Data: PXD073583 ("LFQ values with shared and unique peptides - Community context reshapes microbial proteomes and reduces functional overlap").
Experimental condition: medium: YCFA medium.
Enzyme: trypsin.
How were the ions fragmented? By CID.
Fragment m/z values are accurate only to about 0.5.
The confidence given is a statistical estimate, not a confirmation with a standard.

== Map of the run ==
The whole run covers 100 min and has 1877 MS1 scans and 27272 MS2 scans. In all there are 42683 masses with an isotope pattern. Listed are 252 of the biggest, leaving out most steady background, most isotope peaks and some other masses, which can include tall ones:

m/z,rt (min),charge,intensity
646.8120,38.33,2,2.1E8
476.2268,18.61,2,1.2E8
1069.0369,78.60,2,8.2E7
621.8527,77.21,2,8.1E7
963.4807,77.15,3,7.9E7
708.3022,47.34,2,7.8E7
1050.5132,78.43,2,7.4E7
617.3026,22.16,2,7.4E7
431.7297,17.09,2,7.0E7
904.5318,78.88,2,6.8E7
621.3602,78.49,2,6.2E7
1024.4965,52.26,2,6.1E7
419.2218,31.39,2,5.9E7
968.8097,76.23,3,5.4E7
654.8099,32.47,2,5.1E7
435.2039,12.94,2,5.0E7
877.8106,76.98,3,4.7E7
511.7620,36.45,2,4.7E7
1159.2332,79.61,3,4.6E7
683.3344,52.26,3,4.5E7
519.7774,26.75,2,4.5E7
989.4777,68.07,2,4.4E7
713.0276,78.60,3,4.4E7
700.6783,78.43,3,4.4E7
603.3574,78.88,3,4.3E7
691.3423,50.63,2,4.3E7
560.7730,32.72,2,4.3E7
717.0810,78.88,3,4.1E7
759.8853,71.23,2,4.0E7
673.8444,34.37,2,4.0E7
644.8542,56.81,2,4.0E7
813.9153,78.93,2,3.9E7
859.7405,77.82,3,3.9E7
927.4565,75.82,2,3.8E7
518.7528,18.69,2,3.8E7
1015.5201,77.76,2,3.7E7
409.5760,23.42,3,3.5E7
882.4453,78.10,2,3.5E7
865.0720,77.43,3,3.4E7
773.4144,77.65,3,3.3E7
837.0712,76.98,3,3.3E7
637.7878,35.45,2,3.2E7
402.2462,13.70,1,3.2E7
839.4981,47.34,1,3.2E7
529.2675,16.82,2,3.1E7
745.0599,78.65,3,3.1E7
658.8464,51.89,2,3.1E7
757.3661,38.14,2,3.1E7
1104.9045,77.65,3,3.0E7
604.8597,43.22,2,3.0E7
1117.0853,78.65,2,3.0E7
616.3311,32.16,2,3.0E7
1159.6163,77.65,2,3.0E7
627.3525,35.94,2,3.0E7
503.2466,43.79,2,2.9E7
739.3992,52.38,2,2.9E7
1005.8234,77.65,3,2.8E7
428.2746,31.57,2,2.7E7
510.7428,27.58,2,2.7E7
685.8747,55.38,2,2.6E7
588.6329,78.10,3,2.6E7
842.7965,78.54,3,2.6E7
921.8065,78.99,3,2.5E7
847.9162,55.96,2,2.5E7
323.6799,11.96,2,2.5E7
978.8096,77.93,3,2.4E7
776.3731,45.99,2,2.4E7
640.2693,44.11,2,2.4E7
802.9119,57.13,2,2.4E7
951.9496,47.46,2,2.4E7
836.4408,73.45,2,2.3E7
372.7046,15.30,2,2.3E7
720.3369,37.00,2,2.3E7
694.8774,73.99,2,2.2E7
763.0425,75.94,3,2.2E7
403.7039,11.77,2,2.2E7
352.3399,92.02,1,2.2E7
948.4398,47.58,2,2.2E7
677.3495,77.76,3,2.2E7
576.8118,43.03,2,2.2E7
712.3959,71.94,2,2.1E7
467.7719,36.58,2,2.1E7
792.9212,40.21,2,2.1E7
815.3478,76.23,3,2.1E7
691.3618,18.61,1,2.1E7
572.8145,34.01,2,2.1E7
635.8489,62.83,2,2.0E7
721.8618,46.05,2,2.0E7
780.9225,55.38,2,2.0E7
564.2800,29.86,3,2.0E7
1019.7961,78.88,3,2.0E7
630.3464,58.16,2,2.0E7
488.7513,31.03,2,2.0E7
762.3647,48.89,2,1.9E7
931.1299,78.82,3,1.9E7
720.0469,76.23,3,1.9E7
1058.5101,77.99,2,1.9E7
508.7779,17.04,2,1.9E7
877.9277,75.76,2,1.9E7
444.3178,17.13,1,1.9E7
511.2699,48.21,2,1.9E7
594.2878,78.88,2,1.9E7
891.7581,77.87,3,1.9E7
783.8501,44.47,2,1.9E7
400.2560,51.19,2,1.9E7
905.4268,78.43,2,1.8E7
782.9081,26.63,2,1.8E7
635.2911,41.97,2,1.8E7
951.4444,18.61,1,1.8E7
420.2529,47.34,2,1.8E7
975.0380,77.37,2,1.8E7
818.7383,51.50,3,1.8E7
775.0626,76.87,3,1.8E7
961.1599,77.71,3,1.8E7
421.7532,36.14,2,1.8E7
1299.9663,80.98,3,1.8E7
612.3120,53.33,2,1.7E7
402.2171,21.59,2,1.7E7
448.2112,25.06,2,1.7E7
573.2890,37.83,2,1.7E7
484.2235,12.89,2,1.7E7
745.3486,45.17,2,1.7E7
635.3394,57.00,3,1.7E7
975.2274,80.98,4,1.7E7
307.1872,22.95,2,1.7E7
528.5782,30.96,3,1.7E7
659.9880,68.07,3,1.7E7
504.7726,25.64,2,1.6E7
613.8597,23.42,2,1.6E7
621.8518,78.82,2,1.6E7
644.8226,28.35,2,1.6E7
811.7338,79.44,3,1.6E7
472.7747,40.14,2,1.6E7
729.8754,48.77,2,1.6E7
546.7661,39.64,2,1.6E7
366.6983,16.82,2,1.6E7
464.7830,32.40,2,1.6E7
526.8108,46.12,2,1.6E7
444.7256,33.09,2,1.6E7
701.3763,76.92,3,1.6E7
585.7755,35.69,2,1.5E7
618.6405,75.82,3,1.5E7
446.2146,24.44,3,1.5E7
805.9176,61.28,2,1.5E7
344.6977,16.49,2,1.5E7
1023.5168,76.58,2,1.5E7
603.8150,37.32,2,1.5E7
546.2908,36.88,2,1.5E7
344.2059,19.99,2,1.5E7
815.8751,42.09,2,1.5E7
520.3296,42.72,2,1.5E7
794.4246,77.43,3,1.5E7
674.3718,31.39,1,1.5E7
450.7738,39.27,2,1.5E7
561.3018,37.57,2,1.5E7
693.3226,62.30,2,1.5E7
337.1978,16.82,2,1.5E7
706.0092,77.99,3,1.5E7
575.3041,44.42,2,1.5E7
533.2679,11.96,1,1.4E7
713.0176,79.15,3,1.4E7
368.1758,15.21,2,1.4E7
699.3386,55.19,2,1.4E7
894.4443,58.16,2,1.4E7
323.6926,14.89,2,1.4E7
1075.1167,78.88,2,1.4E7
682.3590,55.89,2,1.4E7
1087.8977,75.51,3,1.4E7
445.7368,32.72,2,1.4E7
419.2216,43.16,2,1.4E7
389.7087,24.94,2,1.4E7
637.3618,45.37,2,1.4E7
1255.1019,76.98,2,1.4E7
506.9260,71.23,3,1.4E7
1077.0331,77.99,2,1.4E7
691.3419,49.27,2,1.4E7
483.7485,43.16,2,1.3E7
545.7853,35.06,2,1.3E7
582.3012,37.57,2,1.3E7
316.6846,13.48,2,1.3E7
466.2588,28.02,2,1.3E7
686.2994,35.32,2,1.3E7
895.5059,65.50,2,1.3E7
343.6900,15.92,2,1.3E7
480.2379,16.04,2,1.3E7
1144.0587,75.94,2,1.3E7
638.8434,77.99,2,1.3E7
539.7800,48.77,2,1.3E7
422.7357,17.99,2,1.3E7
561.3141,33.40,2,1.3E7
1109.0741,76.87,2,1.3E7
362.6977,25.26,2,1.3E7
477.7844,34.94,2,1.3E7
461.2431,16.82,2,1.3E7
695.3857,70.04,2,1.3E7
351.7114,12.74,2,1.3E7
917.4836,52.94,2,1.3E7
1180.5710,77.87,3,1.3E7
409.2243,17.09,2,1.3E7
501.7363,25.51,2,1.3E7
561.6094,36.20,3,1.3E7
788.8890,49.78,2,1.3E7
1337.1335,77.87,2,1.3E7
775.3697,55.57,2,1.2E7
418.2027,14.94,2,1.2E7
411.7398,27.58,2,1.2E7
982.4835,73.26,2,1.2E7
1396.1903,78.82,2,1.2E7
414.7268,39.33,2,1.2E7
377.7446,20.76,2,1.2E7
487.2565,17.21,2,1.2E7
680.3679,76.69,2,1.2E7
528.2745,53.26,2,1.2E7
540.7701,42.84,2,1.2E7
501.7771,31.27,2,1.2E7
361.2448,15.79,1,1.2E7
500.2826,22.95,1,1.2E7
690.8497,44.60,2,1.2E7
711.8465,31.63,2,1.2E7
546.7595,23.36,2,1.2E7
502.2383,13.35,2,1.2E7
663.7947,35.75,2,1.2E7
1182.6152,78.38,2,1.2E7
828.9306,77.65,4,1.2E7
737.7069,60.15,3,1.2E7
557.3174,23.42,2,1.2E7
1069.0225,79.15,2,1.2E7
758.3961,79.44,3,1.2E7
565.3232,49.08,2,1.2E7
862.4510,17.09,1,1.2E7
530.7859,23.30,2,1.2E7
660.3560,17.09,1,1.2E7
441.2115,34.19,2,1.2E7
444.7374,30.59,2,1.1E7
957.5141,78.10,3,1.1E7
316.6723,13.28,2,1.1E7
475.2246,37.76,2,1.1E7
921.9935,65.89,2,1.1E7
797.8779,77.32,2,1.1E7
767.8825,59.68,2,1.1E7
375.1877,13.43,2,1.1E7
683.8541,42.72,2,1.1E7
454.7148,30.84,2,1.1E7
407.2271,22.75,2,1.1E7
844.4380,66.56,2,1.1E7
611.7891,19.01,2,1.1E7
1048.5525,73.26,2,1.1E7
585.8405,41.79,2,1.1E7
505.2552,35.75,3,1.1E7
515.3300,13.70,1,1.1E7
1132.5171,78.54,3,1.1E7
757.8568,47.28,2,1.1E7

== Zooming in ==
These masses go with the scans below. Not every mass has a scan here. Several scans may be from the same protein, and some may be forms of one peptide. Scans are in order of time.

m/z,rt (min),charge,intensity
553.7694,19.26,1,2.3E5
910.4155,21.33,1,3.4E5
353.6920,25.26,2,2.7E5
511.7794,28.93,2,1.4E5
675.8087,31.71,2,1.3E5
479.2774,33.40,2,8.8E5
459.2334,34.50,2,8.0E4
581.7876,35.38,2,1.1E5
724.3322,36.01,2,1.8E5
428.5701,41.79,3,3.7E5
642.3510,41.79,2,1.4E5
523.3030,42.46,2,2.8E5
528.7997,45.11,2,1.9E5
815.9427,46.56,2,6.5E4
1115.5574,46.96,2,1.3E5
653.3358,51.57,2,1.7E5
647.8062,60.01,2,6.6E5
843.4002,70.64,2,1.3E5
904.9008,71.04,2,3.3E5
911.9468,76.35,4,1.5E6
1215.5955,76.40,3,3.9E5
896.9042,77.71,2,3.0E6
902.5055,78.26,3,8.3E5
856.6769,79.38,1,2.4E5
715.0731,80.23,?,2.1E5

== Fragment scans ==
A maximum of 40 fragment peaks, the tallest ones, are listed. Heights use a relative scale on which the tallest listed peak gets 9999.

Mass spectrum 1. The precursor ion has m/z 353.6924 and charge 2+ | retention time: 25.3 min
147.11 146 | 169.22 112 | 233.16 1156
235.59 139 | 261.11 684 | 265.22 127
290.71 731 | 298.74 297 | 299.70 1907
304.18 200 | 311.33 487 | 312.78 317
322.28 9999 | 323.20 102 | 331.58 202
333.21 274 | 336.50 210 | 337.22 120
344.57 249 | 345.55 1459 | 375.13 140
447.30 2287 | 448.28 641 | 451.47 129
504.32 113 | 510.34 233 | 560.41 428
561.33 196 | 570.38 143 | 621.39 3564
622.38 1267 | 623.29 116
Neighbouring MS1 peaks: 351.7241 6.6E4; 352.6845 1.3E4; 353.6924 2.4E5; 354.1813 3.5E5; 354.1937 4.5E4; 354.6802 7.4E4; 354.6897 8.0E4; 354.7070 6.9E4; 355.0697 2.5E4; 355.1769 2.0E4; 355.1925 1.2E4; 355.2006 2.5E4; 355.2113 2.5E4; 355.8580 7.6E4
Match: unassigned

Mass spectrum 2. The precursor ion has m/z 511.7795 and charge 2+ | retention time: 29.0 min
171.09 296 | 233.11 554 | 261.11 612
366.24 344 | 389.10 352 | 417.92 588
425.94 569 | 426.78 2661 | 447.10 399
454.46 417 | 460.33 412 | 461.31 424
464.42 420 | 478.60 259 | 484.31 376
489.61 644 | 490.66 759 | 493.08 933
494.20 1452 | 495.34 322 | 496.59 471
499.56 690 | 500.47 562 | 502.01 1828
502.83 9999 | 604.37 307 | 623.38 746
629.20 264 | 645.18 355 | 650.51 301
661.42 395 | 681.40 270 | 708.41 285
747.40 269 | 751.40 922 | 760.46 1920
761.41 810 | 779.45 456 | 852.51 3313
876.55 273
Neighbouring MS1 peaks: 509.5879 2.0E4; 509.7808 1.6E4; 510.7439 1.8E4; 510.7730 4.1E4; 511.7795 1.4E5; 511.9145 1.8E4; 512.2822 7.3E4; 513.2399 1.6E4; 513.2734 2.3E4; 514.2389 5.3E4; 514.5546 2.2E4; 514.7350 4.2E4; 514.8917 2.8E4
Match: AVTQYALEK 98%
Source protein: P-type Cu(+) transporter (SAMN02745229_03361, A0A1M6CMG8, Butyrivibrio fibrisolvens)
Matched peaks: 171.09 b2, 389.10 y3, 426.78 y7^2, 460.33 y4, 502.83 p-18^2, 623.38 y5, 747.40 b7, 751.40 y6, 852.51 y7, 876.55 b8

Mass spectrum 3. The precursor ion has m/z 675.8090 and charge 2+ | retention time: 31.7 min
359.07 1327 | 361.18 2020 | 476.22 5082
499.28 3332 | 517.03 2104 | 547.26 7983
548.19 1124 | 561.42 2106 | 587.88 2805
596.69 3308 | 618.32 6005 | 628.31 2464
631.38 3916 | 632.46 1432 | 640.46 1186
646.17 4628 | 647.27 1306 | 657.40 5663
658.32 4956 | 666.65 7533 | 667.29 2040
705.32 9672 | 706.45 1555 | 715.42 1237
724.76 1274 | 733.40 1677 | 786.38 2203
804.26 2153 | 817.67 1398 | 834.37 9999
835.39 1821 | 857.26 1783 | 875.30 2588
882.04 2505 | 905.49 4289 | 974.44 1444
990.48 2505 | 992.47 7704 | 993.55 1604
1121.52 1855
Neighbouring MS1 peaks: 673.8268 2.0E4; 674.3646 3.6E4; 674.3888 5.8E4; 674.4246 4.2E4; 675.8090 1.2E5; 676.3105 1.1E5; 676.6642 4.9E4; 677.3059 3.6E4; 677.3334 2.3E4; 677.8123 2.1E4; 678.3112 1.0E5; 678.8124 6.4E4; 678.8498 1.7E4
Match: SAAESAESAADSVR 99%
Source protein: Uncharacterized protein (SAMN02745229_01218, A0A1M5X0K4, Butyrivibrio fibrisolvens)
Matched peaks: 359.07 b4, 361.18 y3, 476.22 y4, 499.28 b6-18, 547.26 y5, 548.19 y5 isotope, 561.42 y11^2, 587.88 y12-18^2, 596.69 y12^2, 618.32 y6, 628.31 b7-18, 646.17 b7, 647.27 b7 isotope, 666.65 p-18^2, 705.32 y7, 706.45 y7 isotope, 733.40 b8, 786.38 b9-18, 804.26 b9, 834.37 y8, 835.39 y8 isotope, 857.26 b10-18, 875.30 b10, 905.49 y9, 974.44 y10-18, 990.48 b11, 992.47 y10, 993.55 y10 isotope, 1121.52 y11

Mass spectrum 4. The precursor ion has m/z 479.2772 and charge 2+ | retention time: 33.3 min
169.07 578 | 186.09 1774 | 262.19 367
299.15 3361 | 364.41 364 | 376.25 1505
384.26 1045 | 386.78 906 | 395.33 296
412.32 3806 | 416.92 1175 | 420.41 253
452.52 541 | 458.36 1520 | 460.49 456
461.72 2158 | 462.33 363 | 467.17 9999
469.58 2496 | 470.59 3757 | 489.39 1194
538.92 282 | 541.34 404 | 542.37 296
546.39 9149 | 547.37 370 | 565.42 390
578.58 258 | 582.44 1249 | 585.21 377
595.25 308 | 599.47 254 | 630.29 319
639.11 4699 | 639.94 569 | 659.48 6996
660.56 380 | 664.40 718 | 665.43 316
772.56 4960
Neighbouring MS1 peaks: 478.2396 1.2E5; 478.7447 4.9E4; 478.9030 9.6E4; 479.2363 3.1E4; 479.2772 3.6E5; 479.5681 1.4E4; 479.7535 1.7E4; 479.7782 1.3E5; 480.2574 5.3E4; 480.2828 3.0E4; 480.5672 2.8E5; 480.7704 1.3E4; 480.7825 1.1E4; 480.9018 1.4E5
Match: GQLIGINSR 99%
Source protein: Serine protease Do (SAMN02745229_03255, A0A1M6BYX8, Butyrivibrio fibrisolvens)
Matched peaks: 169.07 b2-17, 186.09 b2, 262.19 y2, 299.15 b3, 376.25 y3, 384.26 a4, 386.78 y7^2, 395.33 b4-17, 412.32 b4, 470.59 p-18^2, 489.39 y4, 546.39 y5, 547.37 y5 isotope, 565.42 b6-17, 582.44 b6, 659.48 y6, 660.56 y6 isotope, 772.56 y7

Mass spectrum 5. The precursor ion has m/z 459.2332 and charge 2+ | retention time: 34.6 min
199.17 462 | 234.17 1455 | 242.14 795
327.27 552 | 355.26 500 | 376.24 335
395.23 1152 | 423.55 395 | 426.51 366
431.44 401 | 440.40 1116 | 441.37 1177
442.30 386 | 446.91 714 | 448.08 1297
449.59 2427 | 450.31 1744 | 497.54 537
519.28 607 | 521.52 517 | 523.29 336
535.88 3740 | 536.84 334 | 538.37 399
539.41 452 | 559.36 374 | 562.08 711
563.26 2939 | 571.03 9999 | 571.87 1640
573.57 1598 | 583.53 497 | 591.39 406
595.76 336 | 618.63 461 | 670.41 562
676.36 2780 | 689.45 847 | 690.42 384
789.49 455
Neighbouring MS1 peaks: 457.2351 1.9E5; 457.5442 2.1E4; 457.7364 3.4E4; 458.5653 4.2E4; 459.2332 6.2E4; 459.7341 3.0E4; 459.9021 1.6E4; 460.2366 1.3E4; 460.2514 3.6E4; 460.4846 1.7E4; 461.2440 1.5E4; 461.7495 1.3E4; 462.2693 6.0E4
Match: AGLLDEDGK 85%; alternatively none of these 15%
Source protein: Putative MFS transporter, AGZA family, xanthine/uracil permease (SAMN02745229_00511, A0A1M5T8R5, Butyrivibrio fibrisolvens)
Matched peaks: 242.14 b3, 327.27 a4, 355.26 b4, 395.23 y7^2, 448.08 y4, 450.31 p-18^2, 563.26 y5, 676.36 y6, 789.49 y7

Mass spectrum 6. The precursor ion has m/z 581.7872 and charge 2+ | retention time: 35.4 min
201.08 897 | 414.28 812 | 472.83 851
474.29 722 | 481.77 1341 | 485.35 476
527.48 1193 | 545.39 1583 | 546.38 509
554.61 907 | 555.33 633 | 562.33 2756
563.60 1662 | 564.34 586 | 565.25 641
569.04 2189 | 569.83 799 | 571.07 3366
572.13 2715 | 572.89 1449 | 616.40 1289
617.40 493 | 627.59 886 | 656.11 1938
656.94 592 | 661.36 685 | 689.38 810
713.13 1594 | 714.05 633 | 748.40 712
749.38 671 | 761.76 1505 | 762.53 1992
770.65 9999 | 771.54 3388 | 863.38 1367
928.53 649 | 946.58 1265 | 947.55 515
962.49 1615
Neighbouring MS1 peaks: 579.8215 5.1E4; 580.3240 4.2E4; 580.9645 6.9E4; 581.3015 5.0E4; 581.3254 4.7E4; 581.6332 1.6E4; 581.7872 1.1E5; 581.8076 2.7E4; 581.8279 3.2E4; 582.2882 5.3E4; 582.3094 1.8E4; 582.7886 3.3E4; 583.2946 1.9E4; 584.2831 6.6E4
Match: SIVDSVGNTDR 90%
Source protein: P-type Cu(+) transporter (SAMN02745229_03361, A0A1M6CMG8, Butyrivibrio fibrisolvens)
Matched peaks: 201.08 b2, 472.83 y9-18^2, 474.29 a5, 481.77 y9^2, 562.33 y5, 661.36 y6, 748.40 y7, 863.38 y8, 962.49 y9

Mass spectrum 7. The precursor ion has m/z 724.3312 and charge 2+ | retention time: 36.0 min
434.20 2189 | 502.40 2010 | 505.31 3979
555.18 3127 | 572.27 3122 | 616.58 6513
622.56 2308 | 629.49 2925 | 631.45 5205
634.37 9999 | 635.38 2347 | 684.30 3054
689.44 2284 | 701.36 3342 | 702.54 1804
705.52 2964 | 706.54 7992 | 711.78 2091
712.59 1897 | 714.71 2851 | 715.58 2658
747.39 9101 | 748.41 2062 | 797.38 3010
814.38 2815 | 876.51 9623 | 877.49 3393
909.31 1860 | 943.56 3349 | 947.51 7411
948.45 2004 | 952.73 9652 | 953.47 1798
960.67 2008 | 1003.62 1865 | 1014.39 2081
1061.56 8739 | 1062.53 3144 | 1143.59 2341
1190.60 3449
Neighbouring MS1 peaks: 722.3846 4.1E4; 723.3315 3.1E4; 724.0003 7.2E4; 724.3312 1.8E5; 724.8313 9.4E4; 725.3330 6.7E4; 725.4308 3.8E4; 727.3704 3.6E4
Match: DAAENAEIEAESAK 99%
Source protein: Uncharacterized protein (SAMN02745229_01218, A0A1M5X0K4, Butyrivibrio fibrisolvens)
Matched peaks: 434.20 y4, 505.31 y5, 555.18 b6-17, 572.27 b6, 622.56 y12-18^2, 631.45 y12^2, 634.37 y6, 635.38 y6 isotope, 684.30 b7-17, 701.36 b7, 702.54 b7 isotope, 747.39 y7, 748.41 y7 isotope, 797.38 b8-17, 814.38 b8, 876.51 y8, 877.49 y8 isotope, 943.56 b9, 947.51 y9, 948.45 y9 isotope, 1014.39 b10, 1061.56 y10, 1062.53 y10 isotope, 1143.59 b11, 1190.60 y11

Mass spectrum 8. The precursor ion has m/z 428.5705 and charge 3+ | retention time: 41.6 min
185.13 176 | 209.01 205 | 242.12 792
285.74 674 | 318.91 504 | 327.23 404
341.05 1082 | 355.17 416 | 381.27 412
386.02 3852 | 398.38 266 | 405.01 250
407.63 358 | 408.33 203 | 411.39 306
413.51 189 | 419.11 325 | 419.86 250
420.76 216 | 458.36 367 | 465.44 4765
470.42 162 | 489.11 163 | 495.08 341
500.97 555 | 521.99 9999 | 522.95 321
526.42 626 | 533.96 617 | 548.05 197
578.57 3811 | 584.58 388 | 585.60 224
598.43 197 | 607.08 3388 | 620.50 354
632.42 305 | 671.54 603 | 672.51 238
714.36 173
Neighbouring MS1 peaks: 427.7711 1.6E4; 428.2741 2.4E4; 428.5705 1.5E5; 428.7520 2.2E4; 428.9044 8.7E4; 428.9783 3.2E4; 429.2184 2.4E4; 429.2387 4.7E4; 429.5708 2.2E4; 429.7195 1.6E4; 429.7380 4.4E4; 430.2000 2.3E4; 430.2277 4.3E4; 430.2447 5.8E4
Against scan 5, this peptide measures about 366.24 Da heavier. Recurring here: that scan's b3 and b4. Moved by the same mass, divided by the ion's charge: scan 5's y7^2 to 578.57 (y10^2 here).
Match: AGLLDEDGKLPR 98%
Source protein: Putative MFS transporter, AGZA family, xanthine/uracil permease (SAMN02745229_00511, A0A1M5T8R5, Butyrivibrio fibrisolvens)
Matched peaks: 242.12 b3, 355.17 b4, 386.02 y10^3 or b8^2, 465.44 y8^2, 521.99 y9^2, 578.57 y10^2, 607.08 y11^2, 714.36 b7

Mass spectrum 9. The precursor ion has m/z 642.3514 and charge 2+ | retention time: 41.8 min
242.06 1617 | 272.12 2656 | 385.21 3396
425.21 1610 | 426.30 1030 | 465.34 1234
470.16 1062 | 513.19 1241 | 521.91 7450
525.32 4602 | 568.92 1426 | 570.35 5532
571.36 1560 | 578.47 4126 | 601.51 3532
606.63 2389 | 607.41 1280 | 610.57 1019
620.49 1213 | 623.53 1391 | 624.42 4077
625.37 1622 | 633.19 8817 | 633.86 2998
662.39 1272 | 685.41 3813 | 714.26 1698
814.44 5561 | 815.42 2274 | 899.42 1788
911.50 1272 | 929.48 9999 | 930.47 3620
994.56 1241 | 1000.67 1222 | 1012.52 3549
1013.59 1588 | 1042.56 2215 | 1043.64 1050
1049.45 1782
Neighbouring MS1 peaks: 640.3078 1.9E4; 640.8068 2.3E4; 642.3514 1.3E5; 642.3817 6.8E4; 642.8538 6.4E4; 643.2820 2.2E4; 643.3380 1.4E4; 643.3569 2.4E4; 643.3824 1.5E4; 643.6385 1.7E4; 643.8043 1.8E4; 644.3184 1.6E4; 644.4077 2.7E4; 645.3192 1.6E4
The same neutral mass as scan 8, at another charge and at about the same time. The peaks in common include scan 8's b3, b7, y8^2, y9^2 and y10^2.
Match: AGLLDEDGKLPR 99%
Source protein: Putative MFS transporter, AGZA family, xanthine/uracil permease (SAMN02745229_00511, A0A1M5T8R5, Butyrivibrio fibrisolvens)
Matched peaks: 242.06 b3, 272.12 y2, 385.21 y3, 465.34 y8^2, 470.16 b5, 513.19 y4, 521.91 y9^2, 570.35 y5, 571.36 y5 isotope, 578.47 y10^2, 633.19 p-18^2, 685.41 y6, 714.26 b7, 814.44 y7, 815.42 y7 isotope, 899.42 b9, 911.50 y8-18, 929.48 y8, 930.47 y8 isotope, 994.56 b10-18, 1012.52 b10, 1013.59 b10 isotope, 1042.56 y9, 1043.64 y9 isotope

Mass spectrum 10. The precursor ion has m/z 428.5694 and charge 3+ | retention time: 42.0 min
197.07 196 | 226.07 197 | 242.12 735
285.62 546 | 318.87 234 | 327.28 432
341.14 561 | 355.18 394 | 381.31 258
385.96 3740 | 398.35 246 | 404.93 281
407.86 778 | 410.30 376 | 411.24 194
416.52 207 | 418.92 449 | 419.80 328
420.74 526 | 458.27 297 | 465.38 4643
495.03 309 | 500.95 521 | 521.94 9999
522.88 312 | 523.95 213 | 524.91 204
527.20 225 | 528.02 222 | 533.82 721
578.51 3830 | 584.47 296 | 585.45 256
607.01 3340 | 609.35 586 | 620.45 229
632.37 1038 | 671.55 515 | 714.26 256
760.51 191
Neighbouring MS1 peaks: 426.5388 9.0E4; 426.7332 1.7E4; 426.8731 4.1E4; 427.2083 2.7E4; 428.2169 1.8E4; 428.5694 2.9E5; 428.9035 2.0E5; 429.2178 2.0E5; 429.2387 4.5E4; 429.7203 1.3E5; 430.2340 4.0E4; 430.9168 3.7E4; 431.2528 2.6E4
The same neutral mass as scan 9, in a different charge state and at about the same time. Shared peaks include that scan's b3, b7, y8^2, y9^2 and y10^2.
Match: AGLLDEDGKLPR 99%
Source protein: Putative MFS transporter, AGZA family, xanthine/uracil permease (SAMN02745229_00511, A0A1M5T8R5, Butyrivibrio fibrisolvens)
Matched peaks: 242.12 b3, 355.18 b4, 385.96 y10^3 or b8^2, 407.86 y7^2, 465.38 y8^2, 521.94 y9^2, 578.51 y10^2, 607.01 y11^2, 714.26 b7

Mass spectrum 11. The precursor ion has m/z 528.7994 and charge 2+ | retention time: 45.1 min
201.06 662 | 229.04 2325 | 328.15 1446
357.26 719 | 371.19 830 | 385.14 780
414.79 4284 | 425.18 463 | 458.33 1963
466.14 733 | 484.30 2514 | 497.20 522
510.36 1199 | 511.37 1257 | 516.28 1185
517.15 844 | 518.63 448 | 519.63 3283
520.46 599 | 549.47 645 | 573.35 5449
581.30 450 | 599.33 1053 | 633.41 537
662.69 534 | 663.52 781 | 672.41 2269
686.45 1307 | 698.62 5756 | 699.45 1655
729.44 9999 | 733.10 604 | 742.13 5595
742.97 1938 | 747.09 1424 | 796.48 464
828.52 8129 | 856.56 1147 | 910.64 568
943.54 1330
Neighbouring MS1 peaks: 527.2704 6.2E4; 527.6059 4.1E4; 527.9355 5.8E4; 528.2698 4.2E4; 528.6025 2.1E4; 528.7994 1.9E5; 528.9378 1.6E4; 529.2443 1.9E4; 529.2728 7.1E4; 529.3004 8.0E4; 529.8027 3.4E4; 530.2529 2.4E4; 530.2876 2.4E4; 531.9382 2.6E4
Match: IDVGVDPTLK 98%
Source protein: Flagellar Assembly Protein A N-terminal region domain-containing protein (SAMN02745229_01690, A0A1M5YT94, Butyrivibrio fibrisolvens)
Matched peaks: 201.06 a2, 229.04 b2, 328.15 b3, 357.26 a4, 385.14 b4, 414.79 y8^2, 458.33 y4, 484.30 b5, 519.63 p-18^2, 573.35 y5, 581.30 b6-18, 599.33 b6, 672.41 y6, 729.44 y7, 828.52 y8, 910.64 b9, 943.54 y9

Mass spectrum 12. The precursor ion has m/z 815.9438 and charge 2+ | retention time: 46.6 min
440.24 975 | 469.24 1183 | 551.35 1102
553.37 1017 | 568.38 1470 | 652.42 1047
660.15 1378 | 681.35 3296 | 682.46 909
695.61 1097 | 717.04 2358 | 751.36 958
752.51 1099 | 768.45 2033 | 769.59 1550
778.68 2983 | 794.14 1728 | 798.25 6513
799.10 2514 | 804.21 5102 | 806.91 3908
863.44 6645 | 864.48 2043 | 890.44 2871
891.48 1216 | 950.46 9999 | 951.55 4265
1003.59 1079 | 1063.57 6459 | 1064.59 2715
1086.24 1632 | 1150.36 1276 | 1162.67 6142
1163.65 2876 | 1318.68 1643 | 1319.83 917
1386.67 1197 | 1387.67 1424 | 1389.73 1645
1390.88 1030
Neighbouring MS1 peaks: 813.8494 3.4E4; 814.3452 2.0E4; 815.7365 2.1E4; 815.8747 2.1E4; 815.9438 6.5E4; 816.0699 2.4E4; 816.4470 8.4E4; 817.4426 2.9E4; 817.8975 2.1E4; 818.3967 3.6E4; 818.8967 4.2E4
Match: LQAGVVLSPDQAAYAK 90%
Source protein: Flagellar Assembly Protein A N-terminal region domain-containing protein (SAMN02745229_01690, A0A1M5YT94, Butyrivibrio fibrisolvens)
Matched peaks: 469.24 b5, 551.35 b6-17, 568.38 b6, 660.15 y13^2, 681.35 b7, 682.46 b7 isotope, 695.61 y14^2, 751.36 b8-17, 768.45 b8, 806.91 p-18^2, 863.44 y8, 864.48 y8 isotope, 950.46 y9, 951.55 y9 isotope, 1063.57 y10, 1064.59 y10 isotope, 1162.67 y11, 1163.65 y11 isotope, 1318.68 y13, 1319.83 y13 isotope, 1389.73 y14, 1390.88 y14 isotope

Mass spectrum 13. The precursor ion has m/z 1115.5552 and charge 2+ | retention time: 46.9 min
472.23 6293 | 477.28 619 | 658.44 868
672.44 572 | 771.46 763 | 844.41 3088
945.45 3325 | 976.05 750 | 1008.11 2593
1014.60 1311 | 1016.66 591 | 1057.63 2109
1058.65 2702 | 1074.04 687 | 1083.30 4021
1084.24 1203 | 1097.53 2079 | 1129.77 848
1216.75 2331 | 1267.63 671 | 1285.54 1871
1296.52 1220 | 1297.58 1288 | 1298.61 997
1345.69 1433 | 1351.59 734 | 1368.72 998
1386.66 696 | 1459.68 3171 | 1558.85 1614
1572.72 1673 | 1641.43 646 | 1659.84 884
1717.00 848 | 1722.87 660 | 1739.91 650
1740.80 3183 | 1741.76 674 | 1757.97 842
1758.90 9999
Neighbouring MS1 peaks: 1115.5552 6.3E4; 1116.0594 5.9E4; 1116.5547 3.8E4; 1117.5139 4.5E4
Match: VVEGESAVNESALTGESVPVEK 99%
Source protein: P-type Cu(+) transporter (SAMN02745229_03361, A0A1M6CMG8, Butyrivibrio fibrisolvens)
Matched peaks: 472.23 y4, 658.44 y6, 672.44 b7, 771.46 b8, 844.41 y8, 945.45 y9, 1014.60 b10, 1016.66 y20^2, 1058.65 y10, 1129.77 y11, 1216.75 y12, 1267.63 b13-18, 1285.54 b13, 1345.69 y13, 1368.72 b14-18, 1386.66 b14, 1459.68 y14, 1558.85 y15, 1572.72 b16, 1659.84 b17, 1717.00 y17, 1740.80 b18-18, 1758.90 b18

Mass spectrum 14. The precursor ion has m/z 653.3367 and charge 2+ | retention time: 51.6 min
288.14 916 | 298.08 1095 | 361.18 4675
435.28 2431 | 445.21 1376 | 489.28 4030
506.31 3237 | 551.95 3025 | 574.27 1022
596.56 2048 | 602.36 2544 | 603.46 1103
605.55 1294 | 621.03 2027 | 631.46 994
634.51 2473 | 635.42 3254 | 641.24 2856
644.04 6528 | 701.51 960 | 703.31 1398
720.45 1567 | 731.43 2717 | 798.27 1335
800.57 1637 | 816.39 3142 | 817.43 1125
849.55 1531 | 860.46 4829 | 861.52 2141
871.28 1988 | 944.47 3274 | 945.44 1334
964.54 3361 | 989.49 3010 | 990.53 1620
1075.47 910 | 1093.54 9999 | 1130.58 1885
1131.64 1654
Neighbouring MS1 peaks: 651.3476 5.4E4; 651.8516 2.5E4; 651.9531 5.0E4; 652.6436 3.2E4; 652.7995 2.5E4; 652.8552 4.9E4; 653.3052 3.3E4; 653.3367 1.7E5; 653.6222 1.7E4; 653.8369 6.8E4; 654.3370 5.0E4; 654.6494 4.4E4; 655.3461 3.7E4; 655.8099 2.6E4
Match: IVEDEDVAFIR 99%
Source protein: Glutamine synthetase (SAMN02745229_03123, A0A1M6BBZ3, Butyrivibrio fibrisolvens)
Matched peaks: 288.14 y2, 361.18 y6^2, 435.28 y3, 489.28 y4-17, 506.31 y4, 644.04 p-18^2, 720.45 y6, 849.55 y7, 871.28 b8, 964.54 y8, 1093.54 y9

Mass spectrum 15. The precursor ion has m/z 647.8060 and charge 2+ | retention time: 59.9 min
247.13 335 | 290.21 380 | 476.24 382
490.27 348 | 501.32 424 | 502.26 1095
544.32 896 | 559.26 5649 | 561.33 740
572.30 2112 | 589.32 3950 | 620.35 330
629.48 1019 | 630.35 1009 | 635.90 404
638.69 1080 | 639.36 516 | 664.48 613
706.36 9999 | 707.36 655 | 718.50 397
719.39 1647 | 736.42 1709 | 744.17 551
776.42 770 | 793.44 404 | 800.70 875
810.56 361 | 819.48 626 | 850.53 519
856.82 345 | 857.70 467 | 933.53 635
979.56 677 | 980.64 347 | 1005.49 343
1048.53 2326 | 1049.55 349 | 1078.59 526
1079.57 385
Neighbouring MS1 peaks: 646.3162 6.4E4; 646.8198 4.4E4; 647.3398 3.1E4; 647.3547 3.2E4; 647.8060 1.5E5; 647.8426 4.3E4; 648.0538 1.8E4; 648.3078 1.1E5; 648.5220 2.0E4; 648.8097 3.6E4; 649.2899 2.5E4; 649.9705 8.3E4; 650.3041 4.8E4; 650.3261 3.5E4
Match: FVDNIFGPDDR 99%
Source protein: Carbon starvation protein CstA (SAMN02745229_01550, A0A1M5YL85, Butyrivibrio fibrisolvens)
Matched peaks: 247.13 b2, 290.21 y2, 476.24 b4, 502.26 y4, 559.26 y5, 561.33 a5, 572.30 b5-17, 589.32 b5, 638.69 p-18^2, 706.36 y6, 707.36 y6 isotope, 718.50 b6-18, 719.39 b6-17, 736.42 b6, 776.42 b7-17, 793.44 b7, 819.48 y7, 933.53 y8, 1005.49 b9, 1048.53 y9, 1049.55 y9 isotope

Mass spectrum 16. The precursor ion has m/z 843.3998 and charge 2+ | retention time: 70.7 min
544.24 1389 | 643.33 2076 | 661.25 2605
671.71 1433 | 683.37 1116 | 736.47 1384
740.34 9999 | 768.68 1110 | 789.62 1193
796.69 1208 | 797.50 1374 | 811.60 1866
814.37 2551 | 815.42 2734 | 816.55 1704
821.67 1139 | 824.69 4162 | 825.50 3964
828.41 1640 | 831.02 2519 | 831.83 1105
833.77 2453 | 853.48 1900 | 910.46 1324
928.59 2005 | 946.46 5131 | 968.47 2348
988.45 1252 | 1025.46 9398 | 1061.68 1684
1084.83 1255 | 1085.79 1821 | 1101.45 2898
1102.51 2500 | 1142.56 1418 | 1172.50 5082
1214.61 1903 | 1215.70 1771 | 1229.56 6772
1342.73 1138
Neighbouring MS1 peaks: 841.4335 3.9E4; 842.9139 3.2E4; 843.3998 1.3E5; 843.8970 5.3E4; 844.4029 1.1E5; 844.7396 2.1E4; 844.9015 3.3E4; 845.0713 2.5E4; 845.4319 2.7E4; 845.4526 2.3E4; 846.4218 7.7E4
Match: unknown

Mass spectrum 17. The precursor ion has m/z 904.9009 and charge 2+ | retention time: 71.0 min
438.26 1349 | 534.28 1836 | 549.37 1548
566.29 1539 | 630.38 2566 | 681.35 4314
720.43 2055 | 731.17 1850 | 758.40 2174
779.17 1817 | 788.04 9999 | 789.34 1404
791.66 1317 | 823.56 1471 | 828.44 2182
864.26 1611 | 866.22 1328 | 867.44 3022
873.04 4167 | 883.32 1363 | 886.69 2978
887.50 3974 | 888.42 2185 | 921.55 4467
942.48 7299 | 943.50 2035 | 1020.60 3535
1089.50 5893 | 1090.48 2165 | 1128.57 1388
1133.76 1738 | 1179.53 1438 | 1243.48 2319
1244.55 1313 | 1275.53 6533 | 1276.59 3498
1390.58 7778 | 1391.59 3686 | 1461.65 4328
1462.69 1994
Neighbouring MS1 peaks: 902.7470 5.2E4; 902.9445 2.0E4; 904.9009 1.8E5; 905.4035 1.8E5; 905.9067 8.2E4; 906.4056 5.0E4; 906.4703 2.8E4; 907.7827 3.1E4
Match: YALADWM[Oxidation]NFDQGSFK 99%
Source protein: Carbon starvation protein CstA (SAMN02745229_01550, A0A1M5YL85, Butyrivibrio fibrisolvens)
Matched peaks: 438.26 y4, 534.28 b5, 549.37 y5-17, 566.29 y5, 681.35 y6, 720.43 b6, 788.04 y13^2, 823.56 y14^2, 828.44 y7, 867.44 b7, 942.48 y8, 943.50 y8 isotope, 1089.50 y9, 1090.48 y9 isotope, 1128.57 b9, 1243.48 b10, 1244.55 b10 isotope, 1275.53 y10, 1276.59 y10 isotope, 1390.58 y11, 1391.59 y11 isotope, 1461.65 y12, 1462.69 y12 isotope

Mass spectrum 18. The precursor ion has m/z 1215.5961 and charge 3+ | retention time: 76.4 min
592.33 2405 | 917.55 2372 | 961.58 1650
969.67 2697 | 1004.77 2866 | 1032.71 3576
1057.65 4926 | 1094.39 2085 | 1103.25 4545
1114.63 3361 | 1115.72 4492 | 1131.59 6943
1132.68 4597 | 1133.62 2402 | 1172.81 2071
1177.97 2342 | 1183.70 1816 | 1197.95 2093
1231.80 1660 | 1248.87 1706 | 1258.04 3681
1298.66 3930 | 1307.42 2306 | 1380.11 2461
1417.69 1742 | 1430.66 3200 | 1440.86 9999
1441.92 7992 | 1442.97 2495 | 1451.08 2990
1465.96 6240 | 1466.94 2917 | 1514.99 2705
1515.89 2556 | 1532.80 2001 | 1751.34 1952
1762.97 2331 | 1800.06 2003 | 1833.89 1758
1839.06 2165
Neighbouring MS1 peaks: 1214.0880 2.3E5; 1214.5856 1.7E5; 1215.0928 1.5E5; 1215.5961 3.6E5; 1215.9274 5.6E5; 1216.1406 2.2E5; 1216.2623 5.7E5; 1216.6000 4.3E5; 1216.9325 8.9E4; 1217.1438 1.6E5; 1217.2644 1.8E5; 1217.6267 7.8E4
Match: DKNEEVATTENADDANKTEEPLVVATDVSALIDK 90%
Source protein: Serine protease Do (SAMN02745229_03255, A0A1M6BYX8, Butyrivibrio fibrisolvens)
Matched peaks: 961.58 y9, 1032.71 y10, 1094.39 b20-18^2 or b20-17^2, 1103.25 b20^2, 1114.63 y21^2, 1131.59 y11, 1132.68 y11 isotope, 1231.80 b11, 1248.87 b23-18^2, 1258.04 b23^2, 1307.42 b24^2, 1380.11 y26^2, 1417.69 b13, 1430.66 y27^2, 1440.86 y14, 1441.92 y14 isotope, 1451.08 b27^2, 1465.96 y28^2, 1532.80 b14, 1800.06 y17

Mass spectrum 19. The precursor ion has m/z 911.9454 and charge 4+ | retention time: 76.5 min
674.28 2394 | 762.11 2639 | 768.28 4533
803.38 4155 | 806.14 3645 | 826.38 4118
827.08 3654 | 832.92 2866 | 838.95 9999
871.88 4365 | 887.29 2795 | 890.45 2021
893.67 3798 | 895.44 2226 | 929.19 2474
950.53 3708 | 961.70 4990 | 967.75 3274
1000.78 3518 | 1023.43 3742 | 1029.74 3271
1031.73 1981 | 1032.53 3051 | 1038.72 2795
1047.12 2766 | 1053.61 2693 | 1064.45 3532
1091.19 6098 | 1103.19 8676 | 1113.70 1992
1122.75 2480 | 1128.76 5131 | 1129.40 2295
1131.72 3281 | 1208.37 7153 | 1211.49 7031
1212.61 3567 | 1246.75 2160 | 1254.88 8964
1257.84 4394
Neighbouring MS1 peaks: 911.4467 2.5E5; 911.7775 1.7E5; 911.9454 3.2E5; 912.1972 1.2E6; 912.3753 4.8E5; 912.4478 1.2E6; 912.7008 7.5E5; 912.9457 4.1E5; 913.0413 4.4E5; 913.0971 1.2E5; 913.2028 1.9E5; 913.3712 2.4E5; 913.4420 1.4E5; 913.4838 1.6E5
The same neutral mass as scan 18, in a different charge state and at about the same time. Recurring here: that scan's b20^2, b23^2, y9, y10 and y11.
Match: DKNEEVATTENADDANKTEEPLVVATDVSALIDK 90%
Source protein: Serine protease Do (SAMN02745229_03255, A0A1M6BYX8, Butyrivibrio fibrisolvens)
Matched peaks: 838.95 b23^3, 887.29 b8, 929.19 b26^3, 961.70 y9, 967.75 b27^3, 1000.78 b28^3, 1029.74 b29^3 or b19-18^2, 1032.53 y10, 1038.72 b19^2, 1053.61 b30^3 or y30^3, 1103.19 b20^2, 1113.70 y11-18, 1131.72 y11, 1257.84 b23^2

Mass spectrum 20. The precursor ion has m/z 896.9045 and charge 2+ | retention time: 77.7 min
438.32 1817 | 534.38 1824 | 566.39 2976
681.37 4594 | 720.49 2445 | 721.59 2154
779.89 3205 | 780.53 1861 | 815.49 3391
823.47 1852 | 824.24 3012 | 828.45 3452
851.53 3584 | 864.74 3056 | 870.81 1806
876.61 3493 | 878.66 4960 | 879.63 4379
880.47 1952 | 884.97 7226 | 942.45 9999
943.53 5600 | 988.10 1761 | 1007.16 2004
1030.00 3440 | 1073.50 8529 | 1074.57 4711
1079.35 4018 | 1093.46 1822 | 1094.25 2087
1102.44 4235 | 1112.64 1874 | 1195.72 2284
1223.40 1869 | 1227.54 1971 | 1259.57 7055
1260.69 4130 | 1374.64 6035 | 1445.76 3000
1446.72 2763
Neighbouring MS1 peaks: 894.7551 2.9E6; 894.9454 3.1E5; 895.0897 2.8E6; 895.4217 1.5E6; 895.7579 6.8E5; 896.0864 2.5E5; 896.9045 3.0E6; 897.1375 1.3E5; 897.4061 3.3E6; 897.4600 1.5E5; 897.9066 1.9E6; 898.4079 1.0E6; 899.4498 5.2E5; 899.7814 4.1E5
Compared with scan 17, this peptide measures about 15.99 Da lighter. Recurring here: scan 17's b5, b6, y4, y5, y6, y7 and y8. Shifted by that mass: that scan's b7 to 851.53, b9 to 1112.64, b10 to 1227.54, y9 to 1073.50, y10 to 1259.57.
Match: YALADWMNFDQGSFK 99%
Source protein: Carbon starvation protein CstA (SAMN02745229_01550, A0A1M5YL85, Butyrivibrio fibrisolvens)
Matched peaks: 438.32 y4, 534.38 b5, 566.39 y5, 681.37 y6, 720.49 b6, 779.89 y13^2, 815.49 y14^2, 823.47 a7, 828.45 y7, 851.53 b7, 942.45 y8, 943.53 y8 isotope, 1073.50 y9, 1074.57 y9 isotope, 1112.64 b9, 1227.54 b10, 1259.57 y10, 1260.69 y10 isotope, 1374.64 y11, 1445.76 y12, 1446.72 y12 isotope

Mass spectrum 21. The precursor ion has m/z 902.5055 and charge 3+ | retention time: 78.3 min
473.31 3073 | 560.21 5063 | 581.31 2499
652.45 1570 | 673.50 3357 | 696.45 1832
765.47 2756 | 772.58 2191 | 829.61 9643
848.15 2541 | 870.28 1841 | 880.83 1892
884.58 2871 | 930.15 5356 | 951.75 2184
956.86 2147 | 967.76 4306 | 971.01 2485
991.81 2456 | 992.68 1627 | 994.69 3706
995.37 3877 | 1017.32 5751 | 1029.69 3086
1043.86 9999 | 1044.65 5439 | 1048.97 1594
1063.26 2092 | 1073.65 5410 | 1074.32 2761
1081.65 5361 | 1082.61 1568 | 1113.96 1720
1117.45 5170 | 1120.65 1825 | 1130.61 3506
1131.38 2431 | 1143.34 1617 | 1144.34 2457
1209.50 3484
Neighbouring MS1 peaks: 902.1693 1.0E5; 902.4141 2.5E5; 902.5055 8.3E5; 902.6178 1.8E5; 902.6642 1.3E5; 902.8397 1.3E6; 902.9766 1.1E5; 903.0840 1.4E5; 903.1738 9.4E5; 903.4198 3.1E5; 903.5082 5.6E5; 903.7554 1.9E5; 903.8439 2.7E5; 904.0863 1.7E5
Match: LGEPAIAIGNALGQGQSVTVGVISALNR 90%
Source protein: Serine protease Do (SAMN02745229_03255, A0A1M6BYX8, Butyrivibrio fibrisolvens)
Matched peaks: 473.31 y4, 560.21 y5, 581.31 b6, 652.45 b7, 673.50 y6, 765.47 b8, 772.58 y7, 829.61 y8, 930.15 b20-18^2, 967.76 b21^2, 971.01 y20^2, 1017.32 b22^2, 1029.69 y10, 1063.26 y22^2, 1073.65 b23^2, 1117.45 b24^2, 1120.65 b12, 1209.50 b26^2

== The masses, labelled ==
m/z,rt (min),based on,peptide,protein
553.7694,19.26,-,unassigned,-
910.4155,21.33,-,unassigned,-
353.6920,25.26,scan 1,unassigned,-
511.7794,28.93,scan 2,AVTQYALEK,P-type Cu(+) transporter (A0A1M6CMG8)
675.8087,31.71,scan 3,SAAESAESAADSVR,Uncharacterized protein (A0A1M5X0K4)
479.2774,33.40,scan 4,GQLIGINSR,Serine protease Do (A0A1M6BYX8)
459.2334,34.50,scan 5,AGLLDEDGK,"Putative MFS transporter, AGZA family, xanthine/uracil permease (A0A1M5T8R5)"
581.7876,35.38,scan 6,SIVDSVGNTDR,P-type Cu(+) transporter (A0A1M6CMG8)
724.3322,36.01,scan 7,DAAENAEIEAESAK,Uncharacterized protein (A0A1M5X0K4)
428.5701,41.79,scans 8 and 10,AGLLDEDGKLPR,"Putative MFS transporter, AGZA family, xanthine/uracil permease (A0A1M5T8R5)"
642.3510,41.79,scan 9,AGLLDEDGKLPR,"Putative MFS transporter, AGZA family, xanthine/uracil permease (A0A1M5T8R5)"
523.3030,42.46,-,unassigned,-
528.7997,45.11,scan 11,IDVGVDPTLK,Flagellar Assembly Protein A N-terminal region domain-containing protein (A0A1M5YT94)
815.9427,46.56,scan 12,LQAGVVLSPDQAAYAK,Flagellar Assembly Protein A N-terminal region domain-containing protein (A0A1M5YT94)
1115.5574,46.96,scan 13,VVEGESAVNESALTGESVPVEK,P-type Cu(+) transporter (A0A1M6CMG8)
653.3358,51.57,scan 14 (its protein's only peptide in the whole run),IVEDEDVAFIR,Glutamine synthetase (A0A1M6BBZ3) (rests on one peptide)
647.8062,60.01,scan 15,FVDNIFGPDDR,Carbon starvation protein CstA (A0A1M5YL85)
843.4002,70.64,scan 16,unassigned,-
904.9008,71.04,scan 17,YALADWM[Oxidation]NFDQGSFK,Carbon starvation protein CstA (A0A1M5YL85)
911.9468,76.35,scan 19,DKNEEVATTENADDANKTEEPLVVATDVSALIDK,Serine protease Do (A0A1M6BYX8)
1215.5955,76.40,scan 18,DKNEEVATTENADDANKTEEPLVVATDVSALIDK,Serine protease Do (A0A1M6BYX8)
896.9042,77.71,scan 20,YALADWMNFDQGSFK,Carbon starvation protein CstA (A0A1M5YL85)
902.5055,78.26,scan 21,LGEPAIAIGNALGQGQSVTVGVISALNR,Serine protease Do (A0A1M6BYX8)
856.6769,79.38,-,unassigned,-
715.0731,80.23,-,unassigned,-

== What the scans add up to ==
- Scans 2, 6 and 13: 3 peptides of P-type Cu(+) transporter (SAMN02745229_03361, A0A1M6CMG8, Butyrivibrio fibrisolvens). These scans cover residues 279-300, 483-491 and 528-538 of its 924 residues.
- Scans 3 and 7: 2 peptides of Uncharacterized protein (SAMN02745229_01218, A0A1M5X0K4, Butyrivibrio fibrisolvens). These scans cover residues 258-271 and 335-348 of its 353 residues.
- Scans 4, 18, 19 and 21: 3 peptides of Serine protease Do (SAMN02745229_03255, A0A1M6BYX8, Butyrivibrio fibrisolvens). These scans cover residues 89-122, 235-262 and 295-303 of its 510 residues.
- Scans 5, 8, 9 and 10: 2 peptides of Putative MFS transporter, AGZA family, xanthine/uracil permease (SAMN02745229_00511, A0A1M5T8R5, Butyrivibrio fibrisolvens). These scans cover residues 286-297 of its 454 residues.
- Scans 11 and 12: 2 peptides of Flagellar Assembly Protein A N-terminal region domain-containing protein (SAMN02745229_01690, A0A1M5YT94, Butyrivibrio fibrisolvens). These scans cover residues 401-410 and 441-456 of its 534 residues.
- Scans 15, 17 and 20: 2 peptides of Carbon starvation protein CstA (SAMN02745229_01550, A0A1M5YL85, Butyrivibrio fibrisolvens). These scans cover residues 21-31 and 353-367 of its 499 residues.